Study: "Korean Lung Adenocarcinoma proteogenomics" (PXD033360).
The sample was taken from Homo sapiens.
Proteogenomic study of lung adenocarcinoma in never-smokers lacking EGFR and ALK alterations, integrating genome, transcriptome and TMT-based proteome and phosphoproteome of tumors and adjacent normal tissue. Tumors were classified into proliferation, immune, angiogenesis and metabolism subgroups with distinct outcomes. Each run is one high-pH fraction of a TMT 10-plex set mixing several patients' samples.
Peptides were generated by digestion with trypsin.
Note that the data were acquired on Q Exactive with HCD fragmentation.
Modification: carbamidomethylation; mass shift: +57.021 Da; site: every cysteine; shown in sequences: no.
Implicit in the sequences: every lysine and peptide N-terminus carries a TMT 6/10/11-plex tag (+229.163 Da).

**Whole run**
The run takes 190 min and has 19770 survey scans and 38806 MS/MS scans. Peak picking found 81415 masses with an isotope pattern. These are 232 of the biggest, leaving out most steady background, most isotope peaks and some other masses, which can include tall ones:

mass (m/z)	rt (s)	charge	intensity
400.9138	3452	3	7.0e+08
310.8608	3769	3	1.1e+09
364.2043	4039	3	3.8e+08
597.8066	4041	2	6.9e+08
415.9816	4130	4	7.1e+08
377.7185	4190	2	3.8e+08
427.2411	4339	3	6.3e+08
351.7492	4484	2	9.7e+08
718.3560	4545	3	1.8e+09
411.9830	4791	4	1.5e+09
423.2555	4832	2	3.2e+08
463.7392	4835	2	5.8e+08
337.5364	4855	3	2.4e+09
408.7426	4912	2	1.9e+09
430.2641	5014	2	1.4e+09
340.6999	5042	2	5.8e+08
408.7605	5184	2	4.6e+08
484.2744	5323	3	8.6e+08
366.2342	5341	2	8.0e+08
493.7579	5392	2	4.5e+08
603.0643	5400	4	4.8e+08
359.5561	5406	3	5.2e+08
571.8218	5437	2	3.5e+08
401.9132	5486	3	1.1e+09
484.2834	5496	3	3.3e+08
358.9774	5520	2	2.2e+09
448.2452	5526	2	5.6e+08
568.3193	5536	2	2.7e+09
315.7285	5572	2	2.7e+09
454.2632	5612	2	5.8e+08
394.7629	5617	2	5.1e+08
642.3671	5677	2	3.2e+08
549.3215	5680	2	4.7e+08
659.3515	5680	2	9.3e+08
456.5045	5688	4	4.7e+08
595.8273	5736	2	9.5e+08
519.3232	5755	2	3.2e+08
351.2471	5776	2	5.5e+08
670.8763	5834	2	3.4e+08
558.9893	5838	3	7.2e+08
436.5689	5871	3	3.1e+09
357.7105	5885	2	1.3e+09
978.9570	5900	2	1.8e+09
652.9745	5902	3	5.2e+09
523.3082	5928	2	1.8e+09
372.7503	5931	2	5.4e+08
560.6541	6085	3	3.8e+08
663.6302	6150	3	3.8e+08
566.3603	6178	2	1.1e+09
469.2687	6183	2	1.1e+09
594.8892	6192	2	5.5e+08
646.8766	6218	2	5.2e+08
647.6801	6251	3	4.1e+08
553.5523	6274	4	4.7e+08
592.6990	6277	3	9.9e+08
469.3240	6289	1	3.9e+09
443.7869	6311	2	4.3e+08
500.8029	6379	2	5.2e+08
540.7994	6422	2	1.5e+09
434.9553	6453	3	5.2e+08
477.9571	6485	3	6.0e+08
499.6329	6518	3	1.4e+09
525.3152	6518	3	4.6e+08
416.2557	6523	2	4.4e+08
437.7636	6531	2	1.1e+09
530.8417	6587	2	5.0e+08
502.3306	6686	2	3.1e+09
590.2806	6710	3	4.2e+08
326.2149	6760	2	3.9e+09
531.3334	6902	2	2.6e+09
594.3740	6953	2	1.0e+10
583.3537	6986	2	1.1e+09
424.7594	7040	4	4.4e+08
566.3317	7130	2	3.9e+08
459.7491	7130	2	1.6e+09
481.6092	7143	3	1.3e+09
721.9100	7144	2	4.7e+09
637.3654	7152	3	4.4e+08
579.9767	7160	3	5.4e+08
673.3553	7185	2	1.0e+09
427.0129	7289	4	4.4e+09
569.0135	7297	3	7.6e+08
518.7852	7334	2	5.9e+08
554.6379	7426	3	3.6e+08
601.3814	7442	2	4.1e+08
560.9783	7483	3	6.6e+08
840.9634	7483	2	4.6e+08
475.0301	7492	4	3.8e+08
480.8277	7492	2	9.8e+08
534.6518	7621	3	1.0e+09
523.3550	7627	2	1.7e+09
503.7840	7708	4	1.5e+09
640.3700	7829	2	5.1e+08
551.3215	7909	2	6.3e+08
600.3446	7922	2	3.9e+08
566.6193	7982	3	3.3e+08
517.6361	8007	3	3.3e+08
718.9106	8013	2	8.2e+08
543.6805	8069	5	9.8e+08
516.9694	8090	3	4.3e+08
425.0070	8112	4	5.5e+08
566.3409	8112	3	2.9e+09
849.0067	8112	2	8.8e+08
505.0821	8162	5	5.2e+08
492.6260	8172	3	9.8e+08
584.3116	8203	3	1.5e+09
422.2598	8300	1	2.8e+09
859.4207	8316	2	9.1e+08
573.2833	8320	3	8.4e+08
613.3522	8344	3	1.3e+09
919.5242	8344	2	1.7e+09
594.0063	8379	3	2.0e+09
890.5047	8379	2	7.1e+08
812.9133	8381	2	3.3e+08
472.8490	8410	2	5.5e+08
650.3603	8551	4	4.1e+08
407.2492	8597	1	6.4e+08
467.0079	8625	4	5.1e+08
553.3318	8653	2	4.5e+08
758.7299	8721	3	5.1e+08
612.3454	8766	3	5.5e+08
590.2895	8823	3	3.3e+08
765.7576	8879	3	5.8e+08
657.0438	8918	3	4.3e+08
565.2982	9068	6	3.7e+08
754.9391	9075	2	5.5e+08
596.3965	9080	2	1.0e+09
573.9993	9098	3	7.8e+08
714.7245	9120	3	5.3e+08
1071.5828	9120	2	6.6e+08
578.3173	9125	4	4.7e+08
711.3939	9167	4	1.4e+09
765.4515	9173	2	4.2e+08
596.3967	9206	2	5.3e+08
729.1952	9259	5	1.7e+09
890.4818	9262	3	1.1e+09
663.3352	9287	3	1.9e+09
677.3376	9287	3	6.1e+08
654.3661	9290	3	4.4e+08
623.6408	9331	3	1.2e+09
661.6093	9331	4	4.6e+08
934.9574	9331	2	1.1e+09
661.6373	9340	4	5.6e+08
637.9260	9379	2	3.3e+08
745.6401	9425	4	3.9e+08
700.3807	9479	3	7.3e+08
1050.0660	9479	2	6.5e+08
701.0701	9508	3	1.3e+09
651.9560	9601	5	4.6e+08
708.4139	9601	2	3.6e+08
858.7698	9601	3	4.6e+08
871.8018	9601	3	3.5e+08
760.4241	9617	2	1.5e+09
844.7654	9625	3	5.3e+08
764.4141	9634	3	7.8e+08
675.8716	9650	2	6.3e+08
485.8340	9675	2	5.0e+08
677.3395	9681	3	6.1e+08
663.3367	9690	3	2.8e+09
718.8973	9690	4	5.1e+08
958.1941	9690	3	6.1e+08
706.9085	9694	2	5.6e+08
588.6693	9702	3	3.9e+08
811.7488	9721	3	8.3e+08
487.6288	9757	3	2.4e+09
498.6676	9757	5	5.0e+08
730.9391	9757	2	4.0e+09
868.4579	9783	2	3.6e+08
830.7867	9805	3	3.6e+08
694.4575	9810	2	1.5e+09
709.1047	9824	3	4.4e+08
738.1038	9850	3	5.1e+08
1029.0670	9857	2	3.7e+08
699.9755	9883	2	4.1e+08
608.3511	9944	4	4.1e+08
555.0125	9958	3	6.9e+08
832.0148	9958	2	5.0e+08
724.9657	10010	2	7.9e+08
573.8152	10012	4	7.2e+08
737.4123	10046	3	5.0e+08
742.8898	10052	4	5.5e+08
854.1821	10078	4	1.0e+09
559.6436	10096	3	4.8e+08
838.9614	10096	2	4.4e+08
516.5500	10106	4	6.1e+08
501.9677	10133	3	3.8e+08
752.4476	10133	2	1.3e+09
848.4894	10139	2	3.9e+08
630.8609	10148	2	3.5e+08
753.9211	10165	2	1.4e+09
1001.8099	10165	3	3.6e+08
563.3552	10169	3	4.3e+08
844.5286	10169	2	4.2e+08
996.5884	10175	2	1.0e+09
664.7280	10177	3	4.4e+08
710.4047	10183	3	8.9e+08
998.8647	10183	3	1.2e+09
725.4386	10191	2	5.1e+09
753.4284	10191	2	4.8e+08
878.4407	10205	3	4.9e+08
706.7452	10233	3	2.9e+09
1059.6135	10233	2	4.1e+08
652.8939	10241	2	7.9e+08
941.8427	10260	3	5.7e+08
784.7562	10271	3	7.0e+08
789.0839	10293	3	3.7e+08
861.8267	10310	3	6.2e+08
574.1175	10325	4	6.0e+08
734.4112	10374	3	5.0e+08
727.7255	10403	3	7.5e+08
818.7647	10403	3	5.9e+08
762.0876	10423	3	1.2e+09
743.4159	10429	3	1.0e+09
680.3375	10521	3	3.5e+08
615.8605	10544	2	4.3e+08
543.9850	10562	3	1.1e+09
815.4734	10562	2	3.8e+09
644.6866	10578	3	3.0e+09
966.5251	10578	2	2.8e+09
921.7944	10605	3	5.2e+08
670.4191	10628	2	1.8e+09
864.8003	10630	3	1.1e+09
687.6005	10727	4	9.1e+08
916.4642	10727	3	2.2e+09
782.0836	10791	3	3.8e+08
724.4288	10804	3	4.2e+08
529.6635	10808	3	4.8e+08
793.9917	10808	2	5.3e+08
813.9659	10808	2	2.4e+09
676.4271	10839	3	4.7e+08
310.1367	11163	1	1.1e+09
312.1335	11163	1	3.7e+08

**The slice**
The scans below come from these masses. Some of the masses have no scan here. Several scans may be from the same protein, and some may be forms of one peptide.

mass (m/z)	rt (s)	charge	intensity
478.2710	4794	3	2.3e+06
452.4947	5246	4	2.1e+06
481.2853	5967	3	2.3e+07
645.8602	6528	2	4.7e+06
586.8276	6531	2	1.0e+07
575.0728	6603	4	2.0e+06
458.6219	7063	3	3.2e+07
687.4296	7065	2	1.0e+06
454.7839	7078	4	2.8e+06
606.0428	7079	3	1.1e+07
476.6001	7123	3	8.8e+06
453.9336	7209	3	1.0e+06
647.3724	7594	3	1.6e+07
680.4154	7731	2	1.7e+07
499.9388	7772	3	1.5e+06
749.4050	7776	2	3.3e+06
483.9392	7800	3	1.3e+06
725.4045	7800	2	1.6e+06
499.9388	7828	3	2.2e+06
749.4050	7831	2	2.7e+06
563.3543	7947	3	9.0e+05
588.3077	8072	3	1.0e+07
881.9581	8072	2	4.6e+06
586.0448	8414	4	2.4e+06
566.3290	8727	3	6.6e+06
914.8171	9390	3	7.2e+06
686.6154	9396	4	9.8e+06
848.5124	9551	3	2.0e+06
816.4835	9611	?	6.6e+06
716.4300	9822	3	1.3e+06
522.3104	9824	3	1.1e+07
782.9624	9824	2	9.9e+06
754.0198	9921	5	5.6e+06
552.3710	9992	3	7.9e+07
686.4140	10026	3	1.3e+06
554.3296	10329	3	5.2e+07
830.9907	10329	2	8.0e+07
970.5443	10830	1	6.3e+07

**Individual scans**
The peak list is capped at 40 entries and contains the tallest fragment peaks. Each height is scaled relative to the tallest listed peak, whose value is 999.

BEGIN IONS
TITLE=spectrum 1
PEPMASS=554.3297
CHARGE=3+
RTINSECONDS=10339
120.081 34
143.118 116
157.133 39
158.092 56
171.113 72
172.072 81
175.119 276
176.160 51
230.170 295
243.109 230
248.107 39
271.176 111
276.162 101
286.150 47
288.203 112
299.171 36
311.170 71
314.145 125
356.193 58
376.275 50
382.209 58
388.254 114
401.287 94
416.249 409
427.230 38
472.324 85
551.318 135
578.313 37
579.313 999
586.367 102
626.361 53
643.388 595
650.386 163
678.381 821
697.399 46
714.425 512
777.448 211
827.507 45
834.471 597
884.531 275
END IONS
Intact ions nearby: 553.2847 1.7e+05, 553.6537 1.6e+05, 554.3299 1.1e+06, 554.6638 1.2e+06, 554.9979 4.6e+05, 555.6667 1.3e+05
Assignment: WYVVGLAGNAILR
Estimated probability: 99%
Source protein: Neutrophil gelatinase-associated lipocalin (LCN2, P80188)
Annotation: y1 at 175.119; y2 at 288.203; y3 at 401.287; y4 at 472.324; y5 at 586.367; y6 at 643.388; y7 at 714.425; y8 at 827.507; y9 at 884.531; b1 at 416.249; b2 at 579.313; b3 at 678.381; b4 at 777.448; b5 at 834.471; y1-NH3 at 158.092; y2-NH3 at 271.176; y6-NH3 at 626.361; y7-NH3 at 697.399; a1 at 388.254; a2 at 551.318; a3 at 650.386; internal GL-CO at 143.118; internal GL at 171.113; internal GN at 172.072; internal AGN at 243.109; internal NAI at 299.171; internal AGNA at 314.145; internal LAGN at 356.193; intact tag at 230.170

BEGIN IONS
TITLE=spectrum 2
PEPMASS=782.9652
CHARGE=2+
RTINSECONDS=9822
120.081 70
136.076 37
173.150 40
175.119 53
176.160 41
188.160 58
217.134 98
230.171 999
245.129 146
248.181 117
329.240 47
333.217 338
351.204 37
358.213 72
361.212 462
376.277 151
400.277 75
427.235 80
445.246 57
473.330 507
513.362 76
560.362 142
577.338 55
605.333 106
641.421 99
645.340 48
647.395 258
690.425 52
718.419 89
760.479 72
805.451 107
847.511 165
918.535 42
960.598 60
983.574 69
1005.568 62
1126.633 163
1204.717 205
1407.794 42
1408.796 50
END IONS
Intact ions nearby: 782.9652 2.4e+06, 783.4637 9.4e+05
Assignment: MPFLSISSPK
Estimated probability: 99%
Source protein: Neuroblast differentiation-associated protein AHNAK (AHNAK, Q09666)
Annotation: y1 at 376.277; y2 at 473.330; y3 at 560.362; y4 at 647.395; y5 at 760.479; y6 at 847.511; y7 at 960.598; y9 at 1204.717; b1 at 361.212; b3 at 605.333; b4 at 718.419; b5 at 805.451; b6 at 918.535; b7 at 1005.568; a1 at 333.217; a3 at 577.338; a4 at 690.425; internal PF-CO at 217.134; internal PF at 245.129; internal PFL at 358.213; internal PFLS at 445.246; imm. F at 120.081; intact tag at 230.171

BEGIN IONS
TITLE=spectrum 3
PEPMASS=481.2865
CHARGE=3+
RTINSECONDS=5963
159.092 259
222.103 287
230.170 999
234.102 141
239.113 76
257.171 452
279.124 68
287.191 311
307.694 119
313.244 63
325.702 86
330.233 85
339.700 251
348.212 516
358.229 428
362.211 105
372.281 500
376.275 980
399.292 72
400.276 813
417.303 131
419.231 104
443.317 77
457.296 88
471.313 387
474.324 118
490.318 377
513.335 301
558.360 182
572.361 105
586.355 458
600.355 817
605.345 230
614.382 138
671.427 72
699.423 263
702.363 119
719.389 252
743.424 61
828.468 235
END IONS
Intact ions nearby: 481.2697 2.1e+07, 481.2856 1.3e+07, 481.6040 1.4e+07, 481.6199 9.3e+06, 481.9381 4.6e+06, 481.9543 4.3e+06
Assignment: QIEVETHK
Estimated probability: 99%
Source protein: Cytoplasmic dynein 1 heavy chain 1 (DYNC1H1, Q14204)
Annotation: y1 at 376.275; y2 at 513.335; y2++ at 257.171; y3 at 614.382; y3++ at 307.694; y4 at 743.424; y7+++ at 362.211; b1 at 358.229; b2 at 471.313; b3 at 600.355; b4 at 699.423; b5 at 828.468; a1 at 330.233; a2 at 443.317; a3 at 572.361; a4 at 671.427; intact tag at 230.170

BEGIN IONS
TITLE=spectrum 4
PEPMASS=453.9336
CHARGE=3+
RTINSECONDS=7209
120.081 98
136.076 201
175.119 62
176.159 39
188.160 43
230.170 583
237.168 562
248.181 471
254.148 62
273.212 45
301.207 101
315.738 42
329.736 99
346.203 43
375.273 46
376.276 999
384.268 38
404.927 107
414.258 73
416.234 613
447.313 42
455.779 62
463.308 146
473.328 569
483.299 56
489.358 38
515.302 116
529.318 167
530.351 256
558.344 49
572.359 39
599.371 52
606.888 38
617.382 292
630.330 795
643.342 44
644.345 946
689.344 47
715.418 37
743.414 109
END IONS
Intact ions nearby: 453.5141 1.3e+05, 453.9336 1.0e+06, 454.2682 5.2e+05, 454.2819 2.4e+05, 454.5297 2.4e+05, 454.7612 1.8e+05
Assignment: unidentified

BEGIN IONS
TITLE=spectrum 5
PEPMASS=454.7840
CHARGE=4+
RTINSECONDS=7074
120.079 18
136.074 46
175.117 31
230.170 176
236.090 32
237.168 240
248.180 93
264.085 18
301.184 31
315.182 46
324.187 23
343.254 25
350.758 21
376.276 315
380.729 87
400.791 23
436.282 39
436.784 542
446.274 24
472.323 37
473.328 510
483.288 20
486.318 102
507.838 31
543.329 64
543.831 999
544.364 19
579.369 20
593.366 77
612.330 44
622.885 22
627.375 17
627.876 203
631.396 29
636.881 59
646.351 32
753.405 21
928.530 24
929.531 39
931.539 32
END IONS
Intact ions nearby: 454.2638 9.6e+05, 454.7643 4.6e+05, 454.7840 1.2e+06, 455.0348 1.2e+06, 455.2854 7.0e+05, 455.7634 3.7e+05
Assignment: IKGDVDVSAPK
Estimated probability: 99%
Source protein: Neuroblast differentiation-associated protein AHNAK (AHNAK, Q09666)
Annotation: y1 at 376.276; y2 at 473.328; y2++ at 237.168; y3 at 544.364; y4 at 631.396; b1 at 343.254; b2++ at 350.758; b4++ at 436.784; b5++ at 486.318; b6++ at 543.831; b7++ at 593.366; b8++ at 636.881; b8-H2O++ at 627.876; intact tag at 230.170

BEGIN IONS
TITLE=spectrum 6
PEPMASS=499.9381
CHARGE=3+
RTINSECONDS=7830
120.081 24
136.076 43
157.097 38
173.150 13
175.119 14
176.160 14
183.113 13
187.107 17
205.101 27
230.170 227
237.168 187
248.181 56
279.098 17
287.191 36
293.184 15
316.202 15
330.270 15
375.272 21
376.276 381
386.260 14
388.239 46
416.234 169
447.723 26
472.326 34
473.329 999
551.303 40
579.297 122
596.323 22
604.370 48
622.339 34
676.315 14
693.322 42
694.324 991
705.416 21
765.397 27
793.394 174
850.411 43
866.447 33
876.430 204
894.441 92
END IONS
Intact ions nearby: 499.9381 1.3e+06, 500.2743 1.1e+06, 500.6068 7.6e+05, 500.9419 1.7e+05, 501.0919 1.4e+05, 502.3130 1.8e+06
Assignment: GEYDVTMPK
Estimated probability: 99%
Source protein: Neuroblast differentiation-associated protein AHNAK (AHNAK, Q09666)
Annotation: y1 at 376.276; y2 at 473.329; y2++ at 237.168; y3 at 604.370; y4 at 705.416; b1 at 287.191; b2 at 416.234; b3 at 579.297; b4 at 694.324; b5 at 793.394; b6 at 894.441; b4-H2O at 676.315; b6-H2O at 876.430; a2 at 388.239; a3 at 551.303; a5 at 765.397; a6 at 866.447; internal YD at 279.098; imm. Y at 136.076; intact tag at 230.170

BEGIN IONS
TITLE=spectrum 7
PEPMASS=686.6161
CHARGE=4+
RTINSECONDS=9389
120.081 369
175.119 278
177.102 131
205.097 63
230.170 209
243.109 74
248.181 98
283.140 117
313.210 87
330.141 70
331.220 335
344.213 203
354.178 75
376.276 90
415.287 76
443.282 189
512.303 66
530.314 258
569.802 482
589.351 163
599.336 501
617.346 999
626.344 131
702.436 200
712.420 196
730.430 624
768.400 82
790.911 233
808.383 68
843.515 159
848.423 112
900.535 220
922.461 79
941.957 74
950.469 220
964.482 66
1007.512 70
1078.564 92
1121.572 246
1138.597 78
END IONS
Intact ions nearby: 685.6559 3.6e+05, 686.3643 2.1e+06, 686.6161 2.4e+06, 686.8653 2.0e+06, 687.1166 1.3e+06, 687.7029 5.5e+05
Assignment: NVSSILGFDSNQLPANAPIEDRR via the M+1 peak
Estimated probability: 99%
Source protein: [Pyruvate dehydrogenase [acetyl-transferring]]-phosphatase 1, mitochondrial (PDP1, Q9P0J1)
Annotation: y1 at 175.119; y2 at 331.220; y10 at 1138.597; y10++ at 569.802; y11++ at 626.344; y14++ at 790.911; y15++ at 848.423; y17++ at 950.469; b1 at 344.213; b2 at 443.282; b3 at 530.314; b4 at 617.346; b5 at 730.430; b6 at 843.515; b7 at 900.535; y2-H2O at 313.210; y6-NH3 at 768.400; y10-NH3 at 1121.572; y17-NH3++ at 941.957; b3-H2O at 512.303; b4-H2O at 599.336; b5-H2O at 712.420; a2 at 415.287; a4 at 589.351; a5 at 702.436; internal GF-CO at 177.102; internal GF at 205.097; internal NQ at 243.109; internal PAN at 283.140; internal SNQ at 330.141; internal PANA at 354.178; imm. F at 120.081; intact tag at 230.170

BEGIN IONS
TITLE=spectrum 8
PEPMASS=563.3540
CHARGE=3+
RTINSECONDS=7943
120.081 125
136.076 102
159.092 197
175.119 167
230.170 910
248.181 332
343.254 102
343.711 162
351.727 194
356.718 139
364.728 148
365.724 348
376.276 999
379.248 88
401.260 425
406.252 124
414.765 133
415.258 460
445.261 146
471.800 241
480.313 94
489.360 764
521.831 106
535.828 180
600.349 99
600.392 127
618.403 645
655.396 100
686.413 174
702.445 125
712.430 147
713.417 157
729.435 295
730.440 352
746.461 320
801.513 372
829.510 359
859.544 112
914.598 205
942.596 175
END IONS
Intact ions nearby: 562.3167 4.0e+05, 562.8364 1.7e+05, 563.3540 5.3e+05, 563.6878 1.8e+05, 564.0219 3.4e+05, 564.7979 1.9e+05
Assignment: RAATTVLQELK
Estimated probability: 99%
Source protein: Double-stranded RNA-binding protein Staufen homolog 2 (STAU2, Q9NUL3)
Annotation: y1 at 376.276; y2 at 489.360; y3 at 618.403; y4 at 746.461; y5 at 859.544; b5 at 730.440; b5++ at 365.724; b6 at 829.510; b6++ at 415.258; b7 at 942.596; b7++ at 471.800; b8++ at 535.828; b9++ at 600.349; y3-H2O at 600.392; y4-NH3 at 729.435; y4-H2O++ at 364.728; b5-H2O at 712.430; b5-NH3 at 713.417; b5-H2O++ at 356.718; b6-H2O++ at 406.252; a5 at 702.445; a6 at 801.513; a7 at 914.598; intact tag at 230.170

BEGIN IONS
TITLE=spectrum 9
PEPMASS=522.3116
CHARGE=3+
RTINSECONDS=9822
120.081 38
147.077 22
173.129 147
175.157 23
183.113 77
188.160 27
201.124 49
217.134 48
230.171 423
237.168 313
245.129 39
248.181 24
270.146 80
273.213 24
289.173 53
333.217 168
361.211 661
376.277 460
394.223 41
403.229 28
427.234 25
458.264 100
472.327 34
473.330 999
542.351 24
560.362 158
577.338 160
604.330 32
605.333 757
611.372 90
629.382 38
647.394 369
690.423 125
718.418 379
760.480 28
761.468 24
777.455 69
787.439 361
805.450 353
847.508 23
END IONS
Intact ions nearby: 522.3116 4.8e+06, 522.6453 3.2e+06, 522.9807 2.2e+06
The same neutral mass as scan 2, at another charge and at about the same time. Recurring here: scan 2's b4, b5, y1, y2, y3, y4, y5 and y6.
Assignment: MPFLSISSPK
Estimated probability: 99%
Source protein: Neuroblast differentiation-associated protein AHNAK (AHNAK, Q09666)
Annotation: y1 at 376.277; y2 at 473.330; y2++ at 237.168; y3 at 560.362; y4 at 647.394; y5 at 760.480; y6 at 847.508; b1 at 361.211; b2 at 458.264; b3 at 605.333; b4 at 718.418; b5 at 805.450; y3-H2O at 542.351; y4-H2O at 629.382; b5-H2O at 787.439; a1 at 333.217; a3 at 577.338; a4 at 690.423; a5 at 777.455; internal LS-CO at 173.129; internal LS-H2O at 183.113; internal LS at 201.124; internal PF-CO at 217.134; internal PF at 245.129; imm. F at 120.081; intact tag at 230.171

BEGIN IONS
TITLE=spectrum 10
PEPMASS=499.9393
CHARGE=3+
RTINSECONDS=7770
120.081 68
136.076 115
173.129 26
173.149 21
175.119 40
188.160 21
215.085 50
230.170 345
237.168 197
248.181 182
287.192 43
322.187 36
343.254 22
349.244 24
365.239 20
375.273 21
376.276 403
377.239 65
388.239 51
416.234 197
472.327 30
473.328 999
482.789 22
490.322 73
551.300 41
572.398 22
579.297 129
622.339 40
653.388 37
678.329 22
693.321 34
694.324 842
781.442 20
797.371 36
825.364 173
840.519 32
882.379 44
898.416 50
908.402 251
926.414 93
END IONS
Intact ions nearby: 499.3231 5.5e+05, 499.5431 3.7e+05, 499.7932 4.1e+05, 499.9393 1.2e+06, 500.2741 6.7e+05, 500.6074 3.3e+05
Assignment: GEYDMTVPK
Estimated probability: 99%
Source protein: Neuroblast differentiation-associated protein AHNAK (AHNAK, Q09666)
Annotation: y1 at 376.276; y2 at 473.328; y2++ at 237.168; y3 at 572.398; b1 at 287.192; b2 at 416.234; b3 at 579.297; b4 at 694.324; b5 at 825.364; b6 at 926.414; b6-H2O at 908.402; a2 at 388.239; a3 at 551.300; a5 at 797.371; a6 at 898.416; imm. Y at 136.076; intact tag at 230.170

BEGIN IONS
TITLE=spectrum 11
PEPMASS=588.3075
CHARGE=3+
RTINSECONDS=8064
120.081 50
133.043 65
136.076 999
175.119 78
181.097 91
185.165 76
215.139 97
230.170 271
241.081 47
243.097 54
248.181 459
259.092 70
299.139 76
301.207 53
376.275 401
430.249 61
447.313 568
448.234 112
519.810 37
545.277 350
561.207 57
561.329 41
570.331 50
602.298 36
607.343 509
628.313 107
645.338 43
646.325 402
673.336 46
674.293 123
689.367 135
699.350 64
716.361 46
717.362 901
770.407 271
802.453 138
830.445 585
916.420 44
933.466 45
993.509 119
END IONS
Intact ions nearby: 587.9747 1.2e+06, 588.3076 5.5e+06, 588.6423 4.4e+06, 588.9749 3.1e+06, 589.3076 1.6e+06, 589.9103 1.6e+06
Assignment: AEDTALYYCAK
Estimated probability: 99%
Source protein: Immunoglobulin heavy variable 3-43D (IGHV3-43D, P0DP04) (or a close relative)
Annotation: y1 at 376.275; y2 at 447.313; y3 at 607.343; y4 at 770.407; y5 at 933.466; b1 at 301.207; b2 at 430.249; b3 at 545.277; b4 at 646.325; b5 at 717.362; b6 at 830.445; b7 at 993.509; b4-H2O at 628.313; b5-H2O at 699.350; a5 at 689.367; a6 at 802.453; imm. C(cam) at 133.043; imm. Y at 136.076; intact tag at 230.170

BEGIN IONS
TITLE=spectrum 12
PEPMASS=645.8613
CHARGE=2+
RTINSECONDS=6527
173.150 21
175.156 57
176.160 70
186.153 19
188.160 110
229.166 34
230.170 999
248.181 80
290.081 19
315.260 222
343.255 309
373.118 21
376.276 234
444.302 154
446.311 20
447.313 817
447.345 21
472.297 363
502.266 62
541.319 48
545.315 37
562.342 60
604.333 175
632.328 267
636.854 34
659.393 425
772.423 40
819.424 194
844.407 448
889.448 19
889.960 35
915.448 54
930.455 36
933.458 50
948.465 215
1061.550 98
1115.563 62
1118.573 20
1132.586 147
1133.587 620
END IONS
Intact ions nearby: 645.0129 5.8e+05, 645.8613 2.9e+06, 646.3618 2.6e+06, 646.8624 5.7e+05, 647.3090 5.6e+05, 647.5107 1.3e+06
Assignment: LECPDAK
Estimated probability: 99%
Source protein: Neuroblast differentiation-associated protein AHNAK (AHNAK, Q09666)
Annotation: y1 at 376.276; y2 at 447.313; y3 at 562.342; y4 at 659.393; y5 at 819.424; y6 at 948.465; b1 at 343.255; b2 at 472.297; b3 at 632.328; b5 at 844.407; b6 at 915.448; y3-NH3 at 545.315; y6-H2O at 930.455; a1 at 315.260; a2 at 444.302; a3 at 604.333; precursor-H2O++ at 636.854; internal EC at 290.081; internal CPD at 373.118; intact tag at 230.170

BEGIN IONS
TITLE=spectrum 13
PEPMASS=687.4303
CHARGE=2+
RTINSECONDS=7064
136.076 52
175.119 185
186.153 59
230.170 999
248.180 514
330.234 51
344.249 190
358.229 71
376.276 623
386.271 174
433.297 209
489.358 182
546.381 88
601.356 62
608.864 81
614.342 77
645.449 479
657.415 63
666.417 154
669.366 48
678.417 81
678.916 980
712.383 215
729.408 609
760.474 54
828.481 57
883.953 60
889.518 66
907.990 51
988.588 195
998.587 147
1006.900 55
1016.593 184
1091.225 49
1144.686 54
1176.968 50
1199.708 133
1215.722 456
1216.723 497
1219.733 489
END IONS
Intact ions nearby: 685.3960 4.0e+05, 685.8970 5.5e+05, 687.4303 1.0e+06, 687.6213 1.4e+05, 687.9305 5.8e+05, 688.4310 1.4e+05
Assignment: RVEDVLGK
Estimated probability: 99%
Source protein: Cytoplasmic dynein 1 heavy chain 1 (DYNC1H1, Q14204)
Annotation: y1 at 376.276; y2 at 433.297; y3 at 546.381; y4 at 645.449; y5 at 760.474; y6 at 889.518; y7 at 988.588; b1 at 386.271; b4 at 729.408; b5 at 828.481; b7 at 998.587; b4-NH3 at 712.383; precursor-H2O++ at 678.417; precursor-NH3++ at 678.916; intact tag at 230.170

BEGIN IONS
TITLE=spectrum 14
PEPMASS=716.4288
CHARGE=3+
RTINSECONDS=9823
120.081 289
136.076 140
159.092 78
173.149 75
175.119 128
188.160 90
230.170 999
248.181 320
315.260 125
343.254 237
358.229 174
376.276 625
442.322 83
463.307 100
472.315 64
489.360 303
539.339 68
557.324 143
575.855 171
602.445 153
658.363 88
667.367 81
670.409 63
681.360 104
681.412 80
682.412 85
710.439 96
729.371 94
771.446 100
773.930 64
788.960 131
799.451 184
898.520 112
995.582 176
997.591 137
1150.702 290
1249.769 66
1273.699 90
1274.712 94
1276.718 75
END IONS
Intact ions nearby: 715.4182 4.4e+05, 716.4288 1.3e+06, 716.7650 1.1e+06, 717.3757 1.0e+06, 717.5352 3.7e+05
Assignment: no confident match

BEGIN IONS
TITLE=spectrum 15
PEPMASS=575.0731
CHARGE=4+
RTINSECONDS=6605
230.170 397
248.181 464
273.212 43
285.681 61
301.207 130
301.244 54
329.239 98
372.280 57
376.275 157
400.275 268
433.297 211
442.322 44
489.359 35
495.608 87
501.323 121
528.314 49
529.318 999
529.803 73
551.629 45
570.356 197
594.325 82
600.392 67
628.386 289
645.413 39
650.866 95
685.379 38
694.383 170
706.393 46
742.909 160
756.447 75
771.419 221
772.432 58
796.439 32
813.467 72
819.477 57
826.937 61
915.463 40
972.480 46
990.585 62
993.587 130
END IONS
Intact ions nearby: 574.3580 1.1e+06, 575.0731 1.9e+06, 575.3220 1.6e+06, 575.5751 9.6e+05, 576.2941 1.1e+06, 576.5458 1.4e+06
Assignment: VQ(deam)ANLGAPDINIEGLDAK
Estimated probability: 30%
Source protein: Neuroblast differentiation-associated protein AHNAK (AHNAK, Q09666), if the peptide is right
Annotation: y1 at 376.275; y12++ at 742.909; y13++ at 771.419; b1 at 329.239; b3 at 529.318; b5 at 756.447; b6 at 813.467; b6-NH3 at 796.439; a1 at 301.244; a3 at 501.323; intact tag at 230.170

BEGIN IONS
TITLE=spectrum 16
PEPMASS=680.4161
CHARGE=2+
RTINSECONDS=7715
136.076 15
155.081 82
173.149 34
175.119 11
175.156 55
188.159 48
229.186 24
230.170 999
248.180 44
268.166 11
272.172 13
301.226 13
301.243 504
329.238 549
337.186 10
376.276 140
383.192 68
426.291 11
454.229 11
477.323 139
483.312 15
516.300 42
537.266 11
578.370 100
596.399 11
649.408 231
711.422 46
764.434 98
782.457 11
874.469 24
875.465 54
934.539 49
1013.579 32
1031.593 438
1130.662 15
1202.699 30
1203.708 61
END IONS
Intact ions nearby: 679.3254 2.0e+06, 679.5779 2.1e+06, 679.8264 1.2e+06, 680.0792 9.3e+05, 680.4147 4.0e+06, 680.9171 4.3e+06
Assignment: VPGIDATTK
Estimated probability: 99%
Source protein: Neuroblast differentiation-associated protein AHNAK (AHNAK, Q09666)
Annotation: y1 at 376.276; y2 at 477.323; y3 at 578.370; y4 at 649.408; y5 at 764.434; y7 at 934.539; y8 at 1031.593; y8++ at 516.300; b1 at 329.238; b2 at 426.291; b3 at 483.312; b4 at 596.399; b5 at 711.422; b6 at 782.457; y8-H2O at 1013.579; a1 at 301.243; internal PG at 155.081; internal PGI at 268.166; internal PGID at 383.192; internal PGIDA at 454.229; intact tag at 230.170

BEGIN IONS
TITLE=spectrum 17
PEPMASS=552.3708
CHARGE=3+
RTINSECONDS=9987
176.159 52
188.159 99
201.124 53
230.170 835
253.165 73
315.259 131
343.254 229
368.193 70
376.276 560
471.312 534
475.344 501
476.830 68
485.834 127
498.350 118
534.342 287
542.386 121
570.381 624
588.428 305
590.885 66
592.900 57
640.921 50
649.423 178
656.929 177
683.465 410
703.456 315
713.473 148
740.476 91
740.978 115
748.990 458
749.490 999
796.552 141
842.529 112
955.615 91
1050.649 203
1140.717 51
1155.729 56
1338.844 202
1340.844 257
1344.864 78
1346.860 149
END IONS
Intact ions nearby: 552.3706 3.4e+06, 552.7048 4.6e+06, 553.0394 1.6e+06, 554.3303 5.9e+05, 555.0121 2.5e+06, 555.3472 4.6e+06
Assignment: LQVLLRDIVK
Estimated probability: 99%
Source protein: Cytoplasmic dynein 1 heavy chain 1 (DYNC1H1, Q14204)
Annotation: y1 at 376.276; y2 at 475.344; y3 at 588.428; y4 at 703.456; y8++ at 592.900; y9++ at 656.929; b1 at 343.254; b2 at 471.312; b3 at 570.381; b4 at 683.465; b5 at 796.552; b6++ at 476.830; b7++ at 534.342; b8++ at 590.885; y5-NH3 at 842.529; y6-NH3 at 955.615; b7-NH3 at 1050.649; a1 at 315.259; a3 at 542.386; intact tag at 230.170

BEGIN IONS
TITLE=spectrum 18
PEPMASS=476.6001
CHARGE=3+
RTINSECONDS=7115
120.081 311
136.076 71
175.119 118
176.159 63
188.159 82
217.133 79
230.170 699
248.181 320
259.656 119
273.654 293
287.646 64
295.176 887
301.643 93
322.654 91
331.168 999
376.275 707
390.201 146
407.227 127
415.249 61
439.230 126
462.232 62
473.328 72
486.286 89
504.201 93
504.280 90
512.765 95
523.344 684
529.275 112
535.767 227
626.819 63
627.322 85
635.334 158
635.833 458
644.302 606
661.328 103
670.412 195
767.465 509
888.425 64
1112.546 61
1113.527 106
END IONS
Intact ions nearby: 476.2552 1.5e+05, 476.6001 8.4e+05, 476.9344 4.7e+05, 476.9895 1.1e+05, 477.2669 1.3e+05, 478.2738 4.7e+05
Assignment: CRDPFFK
Estimated probability: 99%
Source protein: Presequence protease, mitochondrial (PITRM1, Q5JRX3)
Annotation: y1 at 376.275; y2 at 523.344; y3 at 670.412; y4 at 767.465; b1 at 390.201; b2++ at 273.654; b3 at 661.328; b3++ at 331.168; b2-NH3 at 529.275; b3-NH3 at 644.302; b3-NH3++ at 322.654; b5-NH3 at 888.425; imm. F at 120.081; intact tag at 230.170

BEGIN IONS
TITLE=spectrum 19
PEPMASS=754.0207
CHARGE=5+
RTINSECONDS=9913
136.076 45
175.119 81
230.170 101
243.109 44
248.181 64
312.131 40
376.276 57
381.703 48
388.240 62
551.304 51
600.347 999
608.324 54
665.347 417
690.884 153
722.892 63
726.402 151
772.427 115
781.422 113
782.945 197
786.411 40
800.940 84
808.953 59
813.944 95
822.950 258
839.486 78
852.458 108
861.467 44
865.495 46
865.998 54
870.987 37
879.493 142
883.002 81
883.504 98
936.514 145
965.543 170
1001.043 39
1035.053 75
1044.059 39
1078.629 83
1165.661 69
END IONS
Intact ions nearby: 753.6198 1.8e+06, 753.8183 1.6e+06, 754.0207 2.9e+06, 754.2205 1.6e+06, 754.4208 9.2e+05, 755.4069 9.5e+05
Assignment: no confident match

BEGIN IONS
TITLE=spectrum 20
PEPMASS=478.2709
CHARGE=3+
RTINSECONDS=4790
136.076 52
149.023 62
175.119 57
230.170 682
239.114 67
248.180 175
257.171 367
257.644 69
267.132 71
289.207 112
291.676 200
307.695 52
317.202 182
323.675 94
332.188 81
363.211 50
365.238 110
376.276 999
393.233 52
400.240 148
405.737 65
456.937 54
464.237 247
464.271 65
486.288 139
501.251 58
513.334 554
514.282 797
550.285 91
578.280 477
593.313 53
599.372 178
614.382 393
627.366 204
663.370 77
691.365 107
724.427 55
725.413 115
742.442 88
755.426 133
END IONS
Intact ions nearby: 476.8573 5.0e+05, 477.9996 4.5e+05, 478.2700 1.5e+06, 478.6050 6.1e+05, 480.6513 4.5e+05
Assignment: SM(ox)NIQTHK
Estimated probability: 99%
Source protein: Neuroblast differentiation-associated protein AHNAK (AHNAK, Q09666)
Annotation: y1 at 376.276; y2 at 513.334; y2++ at 257.171; y3 at 614.382; y3++ at 307.695; y4 at 742.442; b1 at 317.202; b2 at 464.237; b3 at 578.280; b4 at 691.365; y4-H2O at 724.427; y4-NH3 at 725.413; y4-NH3++ at 363.211; b2-CH4SO at 400.240; b3-CH4SO at 514.282; b4-CH4SO at 627.366; b5-CH4SO at 755.426; a1 at 289.207; a3 at 550.285; a4 at 663.370; precursor-CH4SO+++ at 456.937; internal TH at 239.114; intact tag at 230.170

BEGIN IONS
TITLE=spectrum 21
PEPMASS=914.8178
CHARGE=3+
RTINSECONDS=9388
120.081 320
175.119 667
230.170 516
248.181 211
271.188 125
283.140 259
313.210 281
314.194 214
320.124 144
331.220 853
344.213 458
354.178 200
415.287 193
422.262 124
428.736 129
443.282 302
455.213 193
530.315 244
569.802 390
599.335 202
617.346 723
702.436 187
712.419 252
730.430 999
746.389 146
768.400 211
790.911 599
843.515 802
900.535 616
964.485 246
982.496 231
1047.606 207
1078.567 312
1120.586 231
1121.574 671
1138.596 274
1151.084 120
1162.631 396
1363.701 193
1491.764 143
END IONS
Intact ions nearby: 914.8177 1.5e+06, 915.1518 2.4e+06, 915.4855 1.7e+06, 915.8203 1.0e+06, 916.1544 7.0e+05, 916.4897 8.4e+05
Assignment: NVSSILGFDSNQLPANAPIEDRR
Estimated probability: 99%
Source protein: [Pyruvate dehydrogenase [acetyl-transferring]]-phosphatase 1, mitochondrial (PDP1, Q9P0J1)
Annotation: y1 at 175.119; y2 at 331.220; y7++ at 428.736; y10 at 1138.596; y10++ at 569.802; y14++ at 790.911; b1 at 344.213; b2 at 443.282; b3 at 530.315; b4 at 617.346; b5 at 730.430; b6 at 843.515; b7 at 900.535; b8 at 1047.606; b9 at 1162.631; b11 at 1363.701; b12 at 1491.764; y2-H2O at 313.210; y2-NH3 at 314.194; y6-NH3 at 768.400; y10-H2O at 1120.586; y10-NH3 at 1121.574; b4-H2O at 599.335; b5-H2O at 712.419; a2 at 415.287; a5 at 702.436; internal PAN at 283.140; internal GFD at 320.124; internal PANA at 354.178; internal PIED at 455.213; imm. F at 120.081; intact tag at 230.170

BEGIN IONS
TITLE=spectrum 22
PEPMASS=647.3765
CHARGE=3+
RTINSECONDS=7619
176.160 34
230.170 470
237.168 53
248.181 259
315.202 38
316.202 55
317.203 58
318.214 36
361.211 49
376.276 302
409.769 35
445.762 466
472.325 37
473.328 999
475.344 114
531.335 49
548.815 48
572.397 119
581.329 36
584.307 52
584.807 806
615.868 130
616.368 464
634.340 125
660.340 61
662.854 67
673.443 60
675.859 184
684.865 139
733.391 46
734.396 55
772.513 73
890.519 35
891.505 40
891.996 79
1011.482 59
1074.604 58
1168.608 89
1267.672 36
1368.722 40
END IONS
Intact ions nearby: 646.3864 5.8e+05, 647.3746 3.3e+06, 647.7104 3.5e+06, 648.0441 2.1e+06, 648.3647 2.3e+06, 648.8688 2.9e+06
Assignment: MKGDYDVTVPK
Estimated probability: 99%
Source protein: Neuroblast differentiation-associated protein AHNAK (AHNAK, Q09666)
Annotation: y1 at 376.276; y2 at 473.328; y2++ at 237.168; y3 at 572.397; y4 at 673.443; y5 at 772.513; b1 at 361.211; b4 at 890.519; b4++ at 445.762; b6 at 1168.608; b6++ at 584.807; b7 at 1267.672; b7++ at 634.340; b8 at 1368.722; b8++ at 684.865; b9++ at 734.396; b8-H2O++ at 675.859; intact tag at 230.170

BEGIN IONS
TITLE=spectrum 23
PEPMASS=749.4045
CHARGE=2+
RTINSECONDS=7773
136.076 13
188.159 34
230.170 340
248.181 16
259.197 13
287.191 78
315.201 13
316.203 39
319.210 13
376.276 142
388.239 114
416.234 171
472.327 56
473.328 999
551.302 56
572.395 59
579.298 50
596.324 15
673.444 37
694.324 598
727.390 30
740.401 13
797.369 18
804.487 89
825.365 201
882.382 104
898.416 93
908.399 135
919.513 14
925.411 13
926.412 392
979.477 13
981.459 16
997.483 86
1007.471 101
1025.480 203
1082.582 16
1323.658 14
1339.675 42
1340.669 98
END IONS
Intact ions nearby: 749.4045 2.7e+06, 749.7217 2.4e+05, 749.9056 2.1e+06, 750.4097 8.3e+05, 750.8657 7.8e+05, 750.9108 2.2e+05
The same neutral mass as scan 10, in a different charge state and at about the same time. Shared peaks include scan 10's b2, b3, b4, b5, b6, y1, y2 and y3.
Assignment: GEYDMTVPK
Estimated probability: 99%
Source protein: Neuroblast differentiation-associated protein AHNAK (AHNAK, Q09666)
Annotation: y1 at 376.276; y2 at 473.328; y3 at 572.395; y4 at 673.444; y5 at 804.487; y6 at 919.513; y7 at 1082.582; b1 at 287.191; b2 at 416.234; b3 at 579.298; b4 at 694.324; b5 at 825.365; b6 at 926.412; b7 at 1025.480; b6-H2O at 908.399; b7-H2O at 1007.471; a1 at 259.197; a2 at 388.239; a3 at 551.302; a5 at 797.369; a6 at 898.416; a7 at 997.483; precursor-H2O++ at 740.401; imm. Y at 136.076; intact tag at 230.170

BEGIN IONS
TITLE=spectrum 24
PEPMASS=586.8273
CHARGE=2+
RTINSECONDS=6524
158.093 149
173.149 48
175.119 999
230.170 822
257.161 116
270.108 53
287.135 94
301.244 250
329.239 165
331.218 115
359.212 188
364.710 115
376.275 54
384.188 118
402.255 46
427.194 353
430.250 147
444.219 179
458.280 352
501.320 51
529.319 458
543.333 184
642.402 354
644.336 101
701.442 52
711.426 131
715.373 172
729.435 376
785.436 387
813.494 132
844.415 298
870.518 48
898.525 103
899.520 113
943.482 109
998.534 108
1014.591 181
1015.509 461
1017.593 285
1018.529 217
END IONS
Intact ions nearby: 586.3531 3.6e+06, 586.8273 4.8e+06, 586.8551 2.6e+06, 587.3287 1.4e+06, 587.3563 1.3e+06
Assignment: VEALSPGDR
Estimated probability: 99%
Source protein: Presequence protease, mitochondrial (PITRM1, Q5JRX3)
Annotation: y1 at 175.119; y4 at 444.219; y6 at 644.336; y7 at 715.373; y8 at 844.415; b1 at 329.239; b2 at 458.280; b3 at 529.319; b4 at 642.402; b5 at 729.435; b8 at 998.534; y1-NH3 at 158.093; y4-NH3 at 427.194; b5-H2O at 711.426; a1 at 301.244; a3 at 501.320; a5 at 701.442; internal PGD at 270.108; intact tag at 230.170
Looks chimeric with: EAIQGGIVR, 2+, precursor 586.35. Ions: b2 at 430.250; b3 at 543.333; b6 at 785.436; y8 at 813.494; b7 at 898.525

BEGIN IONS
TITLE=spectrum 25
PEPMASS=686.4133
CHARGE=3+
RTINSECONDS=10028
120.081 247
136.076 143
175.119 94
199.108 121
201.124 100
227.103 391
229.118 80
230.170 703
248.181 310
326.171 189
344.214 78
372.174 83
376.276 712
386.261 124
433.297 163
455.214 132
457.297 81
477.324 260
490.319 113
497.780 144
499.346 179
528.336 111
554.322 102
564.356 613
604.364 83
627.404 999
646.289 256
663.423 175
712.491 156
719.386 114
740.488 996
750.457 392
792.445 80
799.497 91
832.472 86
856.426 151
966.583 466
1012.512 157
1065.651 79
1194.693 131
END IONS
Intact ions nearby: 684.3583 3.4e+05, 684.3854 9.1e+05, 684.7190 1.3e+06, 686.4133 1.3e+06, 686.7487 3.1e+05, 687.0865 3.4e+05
Assignment: VGIQLPEVELSVSTK
Estimated probability: 99%
Source protein: Neuroblast differentiation-associated protein AHNAK (AHNAK, Q09666)
Annotation: y1 at 376.276; y2 at 477.324; y3 at 564.356; y4 at 663.423; y5 at 750.457; b2 at 386.261; b3 at 499.346; b4 at 627.404; b5 at 740.488; b7 at 966.583; b8 at 1065.651; b9 at 1194.693; a5 at 712.491; internal PE-CO at 199.108; internal LS at 201.124; internal PE at 227.103; internal EV at 229.118; internal PEV at 326.171; internal PEVE at 455.214; intact tag at 230.170

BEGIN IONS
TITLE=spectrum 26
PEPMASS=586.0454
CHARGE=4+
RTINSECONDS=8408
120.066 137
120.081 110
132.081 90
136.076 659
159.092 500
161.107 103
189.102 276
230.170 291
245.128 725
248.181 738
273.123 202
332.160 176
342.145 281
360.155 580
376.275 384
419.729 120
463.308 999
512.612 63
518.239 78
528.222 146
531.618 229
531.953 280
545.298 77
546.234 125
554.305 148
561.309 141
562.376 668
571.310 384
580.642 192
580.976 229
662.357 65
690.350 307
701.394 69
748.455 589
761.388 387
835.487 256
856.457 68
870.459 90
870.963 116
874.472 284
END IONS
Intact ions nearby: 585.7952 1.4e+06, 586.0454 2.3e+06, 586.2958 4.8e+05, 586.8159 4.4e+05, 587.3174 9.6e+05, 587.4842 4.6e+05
Assignment: unidentified

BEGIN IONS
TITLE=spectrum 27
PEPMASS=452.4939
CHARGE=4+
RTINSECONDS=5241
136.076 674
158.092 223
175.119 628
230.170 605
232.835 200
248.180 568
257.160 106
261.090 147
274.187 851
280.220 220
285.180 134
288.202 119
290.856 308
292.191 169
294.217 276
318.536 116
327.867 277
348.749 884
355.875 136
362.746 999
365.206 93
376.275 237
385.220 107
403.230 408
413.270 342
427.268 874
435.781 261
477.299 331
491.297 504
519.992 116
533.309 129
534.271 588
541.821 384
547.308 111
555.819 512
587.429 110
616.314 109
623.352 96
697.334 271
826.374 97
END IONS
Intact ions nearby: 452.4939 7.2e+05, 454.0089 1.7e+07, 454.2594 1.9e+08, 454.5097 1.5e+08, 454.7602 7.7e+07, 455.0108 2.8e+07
Assignment: KHEQEYMEVR
Estimated probability: 99%
Source protein: Transmembrane emp24 domain-containing protein 2 (TMED2, Q15363)
Annotation: y1 at 175.119; y2 at 274.187; y3 at 403.230; y4 at 534.271; y5 at 697.334; y6 at 826.374; b1 at 587.429; b1++ at 294.217; b2++ at 362.746; b3++ at 427.268; b3+++ at 285.180; b4++ at 491.297; b4+++ at 327.867; b5++ at 555.819; y1-NH3 at 158.092; y2-NH3 at 257.160; y3-H2O at 385.220; b5-NH3++ at 547.308; internal ME at 261.090; imm. Y at 136.076; intact tag at 230.170

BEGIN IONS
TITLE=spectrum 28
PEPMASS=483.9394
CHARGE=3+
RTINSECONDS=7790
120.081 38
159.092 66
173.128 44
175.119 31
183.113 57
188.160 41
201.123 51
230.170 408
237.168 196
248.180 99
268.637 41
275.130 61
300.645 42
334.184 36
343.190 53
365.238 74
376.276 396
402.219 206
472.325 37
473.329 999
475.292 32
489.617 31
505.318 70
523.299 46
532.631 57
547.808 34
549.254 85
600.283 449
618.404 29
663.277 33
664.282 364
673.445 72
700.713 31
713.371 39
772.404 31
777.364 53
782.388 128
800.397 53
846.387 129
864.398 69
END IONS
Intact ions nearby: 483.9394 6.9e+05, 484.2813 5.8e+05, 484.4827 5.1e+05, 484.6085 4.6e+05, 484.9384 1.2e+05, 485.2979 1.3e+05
Assignment: GDM(ox)DISLPK
Estimated probability: 99%
Source protein: Neuroblast differentiation-associated protein AHNAK (AHNAK, Q09666)
Annotation: y1 at 376.276; y2 at 473.329; y2++ at 237.168; y4 at 673.445; b2 at 402.219; b3 at 549.254; b4 at 664.282; b5 at 777.364; b6 at 864.398; b4-CH4SO at 600.283; b5-CH4SO at 713.371; b6-CH4SO at 800.397; b6-H2O at 846.387; internal IS-CO at 173.128; internal IS-H2O at 183.113; internal IS at 201.123; intact tag at 230.170

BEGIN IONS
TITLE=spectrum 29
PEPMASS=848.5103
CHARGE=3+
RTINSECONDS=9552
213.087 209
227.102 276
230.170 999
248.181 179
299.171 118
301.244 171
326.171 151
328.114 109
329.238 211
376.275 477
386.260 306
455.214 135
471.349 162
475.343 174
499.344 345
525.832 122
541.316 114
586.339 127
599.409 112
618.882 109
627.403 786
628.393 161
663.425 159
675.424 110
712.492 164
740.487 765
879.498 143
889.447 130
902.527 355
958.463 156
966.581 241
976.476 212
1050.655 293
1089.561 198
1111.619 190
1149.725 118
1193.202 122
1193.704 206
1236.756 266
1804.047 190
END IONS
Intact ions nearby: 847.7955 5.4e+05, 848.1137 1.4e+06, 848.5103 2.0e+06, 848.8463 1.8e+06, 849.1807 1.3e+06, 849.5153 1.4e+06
Compared with scan 25, the neutral mass is about 486.29 Da heavier. The peaks in common include that scan's b2, b3, b4, b5 and b7. Moved by the same mass: that scan's y3 to 1050.655 (y5 here), y4 to 1149.725 (y6 here), y5 to 1236.756 (y7 here).
Assignment: VGIQLPEVELSVSTKKE
Estimated probability: 99%
Source protein: Neuroblast differentiation-associated protein AHNAK (AHNAK, Q09666)
Annotation: y5 at 1050.655; y5++ at 525.832; y6 at 1149.725; y7 at 1236.756; y7++ at 618.882; y8++ at 675.424; y12 at 1804.047; y12++ at 902.527; b1 at 329.238; b2 at 386.260; b3 at 499.344; b4 at 627.403; b5 at 740.487; b7 at 966.581; a1 at 301.244; a3 at 471.349; a4 at 599.409; a5 at 712.492; internal PE at 227.102; internal GIQ at 299.171; internal PEV at 326.171; internal PEVE at 455.214; intact tag at 230.170

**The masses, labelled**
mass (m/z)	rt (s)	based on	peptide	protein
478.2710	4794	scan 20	SM(ox)NIQTHK	AHNAK
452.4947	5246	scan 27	KHEQEYMEVR	TMED2
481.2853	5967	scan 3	QIEVETHK	DYNC1H1
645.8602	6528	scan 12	LECPDAK	AHNAK
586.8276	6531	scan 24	VEALSPGDR	PITRM1
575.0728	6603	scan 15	VQ(deam)ANLGAPDINIEGLDAK (only a guess)	AHNAK, if the peptide is right
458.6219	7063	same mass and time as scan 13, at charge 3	RVEDVLGK	DYNC1H1
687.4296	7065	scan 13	RVEDVLGK	DYNC1H1
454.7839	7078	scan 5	IKGDVDVSAPK	AHNAK
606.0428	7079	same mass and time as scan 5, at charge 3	IKGDVDVSAPK	AHNAK
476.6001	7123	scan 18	CRDPFFK	PITRM1
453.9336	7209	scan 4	unknown	-
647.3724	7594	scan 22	MKGDYDVTVPK	AHNAK
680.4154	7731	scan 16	VPGIDATTK	AHNAK
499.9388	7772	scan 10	GEYDMTVPK	AHNAK
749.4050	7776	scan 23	GEYDMTVPK	AHNAK
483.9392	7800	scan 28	GDM(ox)DISLPK	AHNAK
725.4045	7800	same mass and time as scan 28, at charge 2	GDM(ox)DISLPK	AHNAK
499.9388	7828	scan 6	GEYDVTMPK	AHNAK
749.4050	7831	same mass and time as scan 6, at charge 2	GEYDVTMPK	AHNAK
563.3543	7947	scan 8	RAATTVLQELK	STAU2
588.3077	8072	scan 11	AEDTALYYCAK	IGHV3-43D (or a close relative)
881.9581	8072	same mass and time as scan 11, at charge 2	AEDTALYYCAK	IGHV3-43D (or a close relative)
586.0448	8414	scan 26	unknown	-
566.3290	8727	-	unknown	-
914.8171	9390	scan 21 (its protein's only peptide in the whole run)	NVSSILGFDSNQLPANAPIEDRR	PDP1 (rests on one peptide)
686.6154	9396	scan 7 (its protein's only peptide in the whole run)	NVSSILGFDSNQLPANAPIEDRR via the M+1 peak	PDP1 (rests on one peptide)
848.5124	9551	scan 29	VGIQLPEVELSVSTKKE	AHNAK
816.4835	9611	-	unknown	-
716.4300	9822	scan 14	unknown	-
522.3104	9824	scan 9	MPFLSISSPK	AHNAK
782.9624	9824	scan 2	MPFLSISSPK	AHNAK
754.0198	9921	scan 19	unknown	-
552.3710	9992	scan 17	LQVLLRDIVK	DYNC1H1
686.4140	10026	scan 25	VGIQLPEVELSVSTK	AHNAK
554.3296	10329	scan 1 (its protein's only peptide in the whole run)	WYVVGLAGNAILR	LCN2 (rests on one peptide)
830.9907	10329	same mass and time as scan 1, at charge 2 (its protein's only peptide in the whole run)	WYVVGLAGNAILR	LCN2 (rests on one peptide)
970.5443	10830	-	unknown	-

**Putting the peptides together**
- Scans 2, 5, 6, 9, 10, 12, 16, 20, 22, 23, 25, 28 and 29: 11 peptides of Neuroblast differentiation-associated protein AHNAK (AHNAK, Q09666). These scans cover residues 834-842, 962-970, 1465-1475, 1571-1578, 1831-1837, 2326-2336, 3405-3414, 4609-4617, 5347-5355 and 5874-5890 of its 5890 residues. Scan 15 may belong here too.
- Scans 3, 13 and 17: 3 peptides of Cytoplasmic dynein 1 heavy chain 1 (DYNC1H1, Q14204). These scans cover residues 430-439, 664-671 and 2554-2561 of its 4646 residues.
- Scans 18 and 24: 2 peptides of Presequence protease, mitochondrial (PITRM1, Q5JRX3). These scans cover residues 119-125 and 526-534 of its 1037 residues.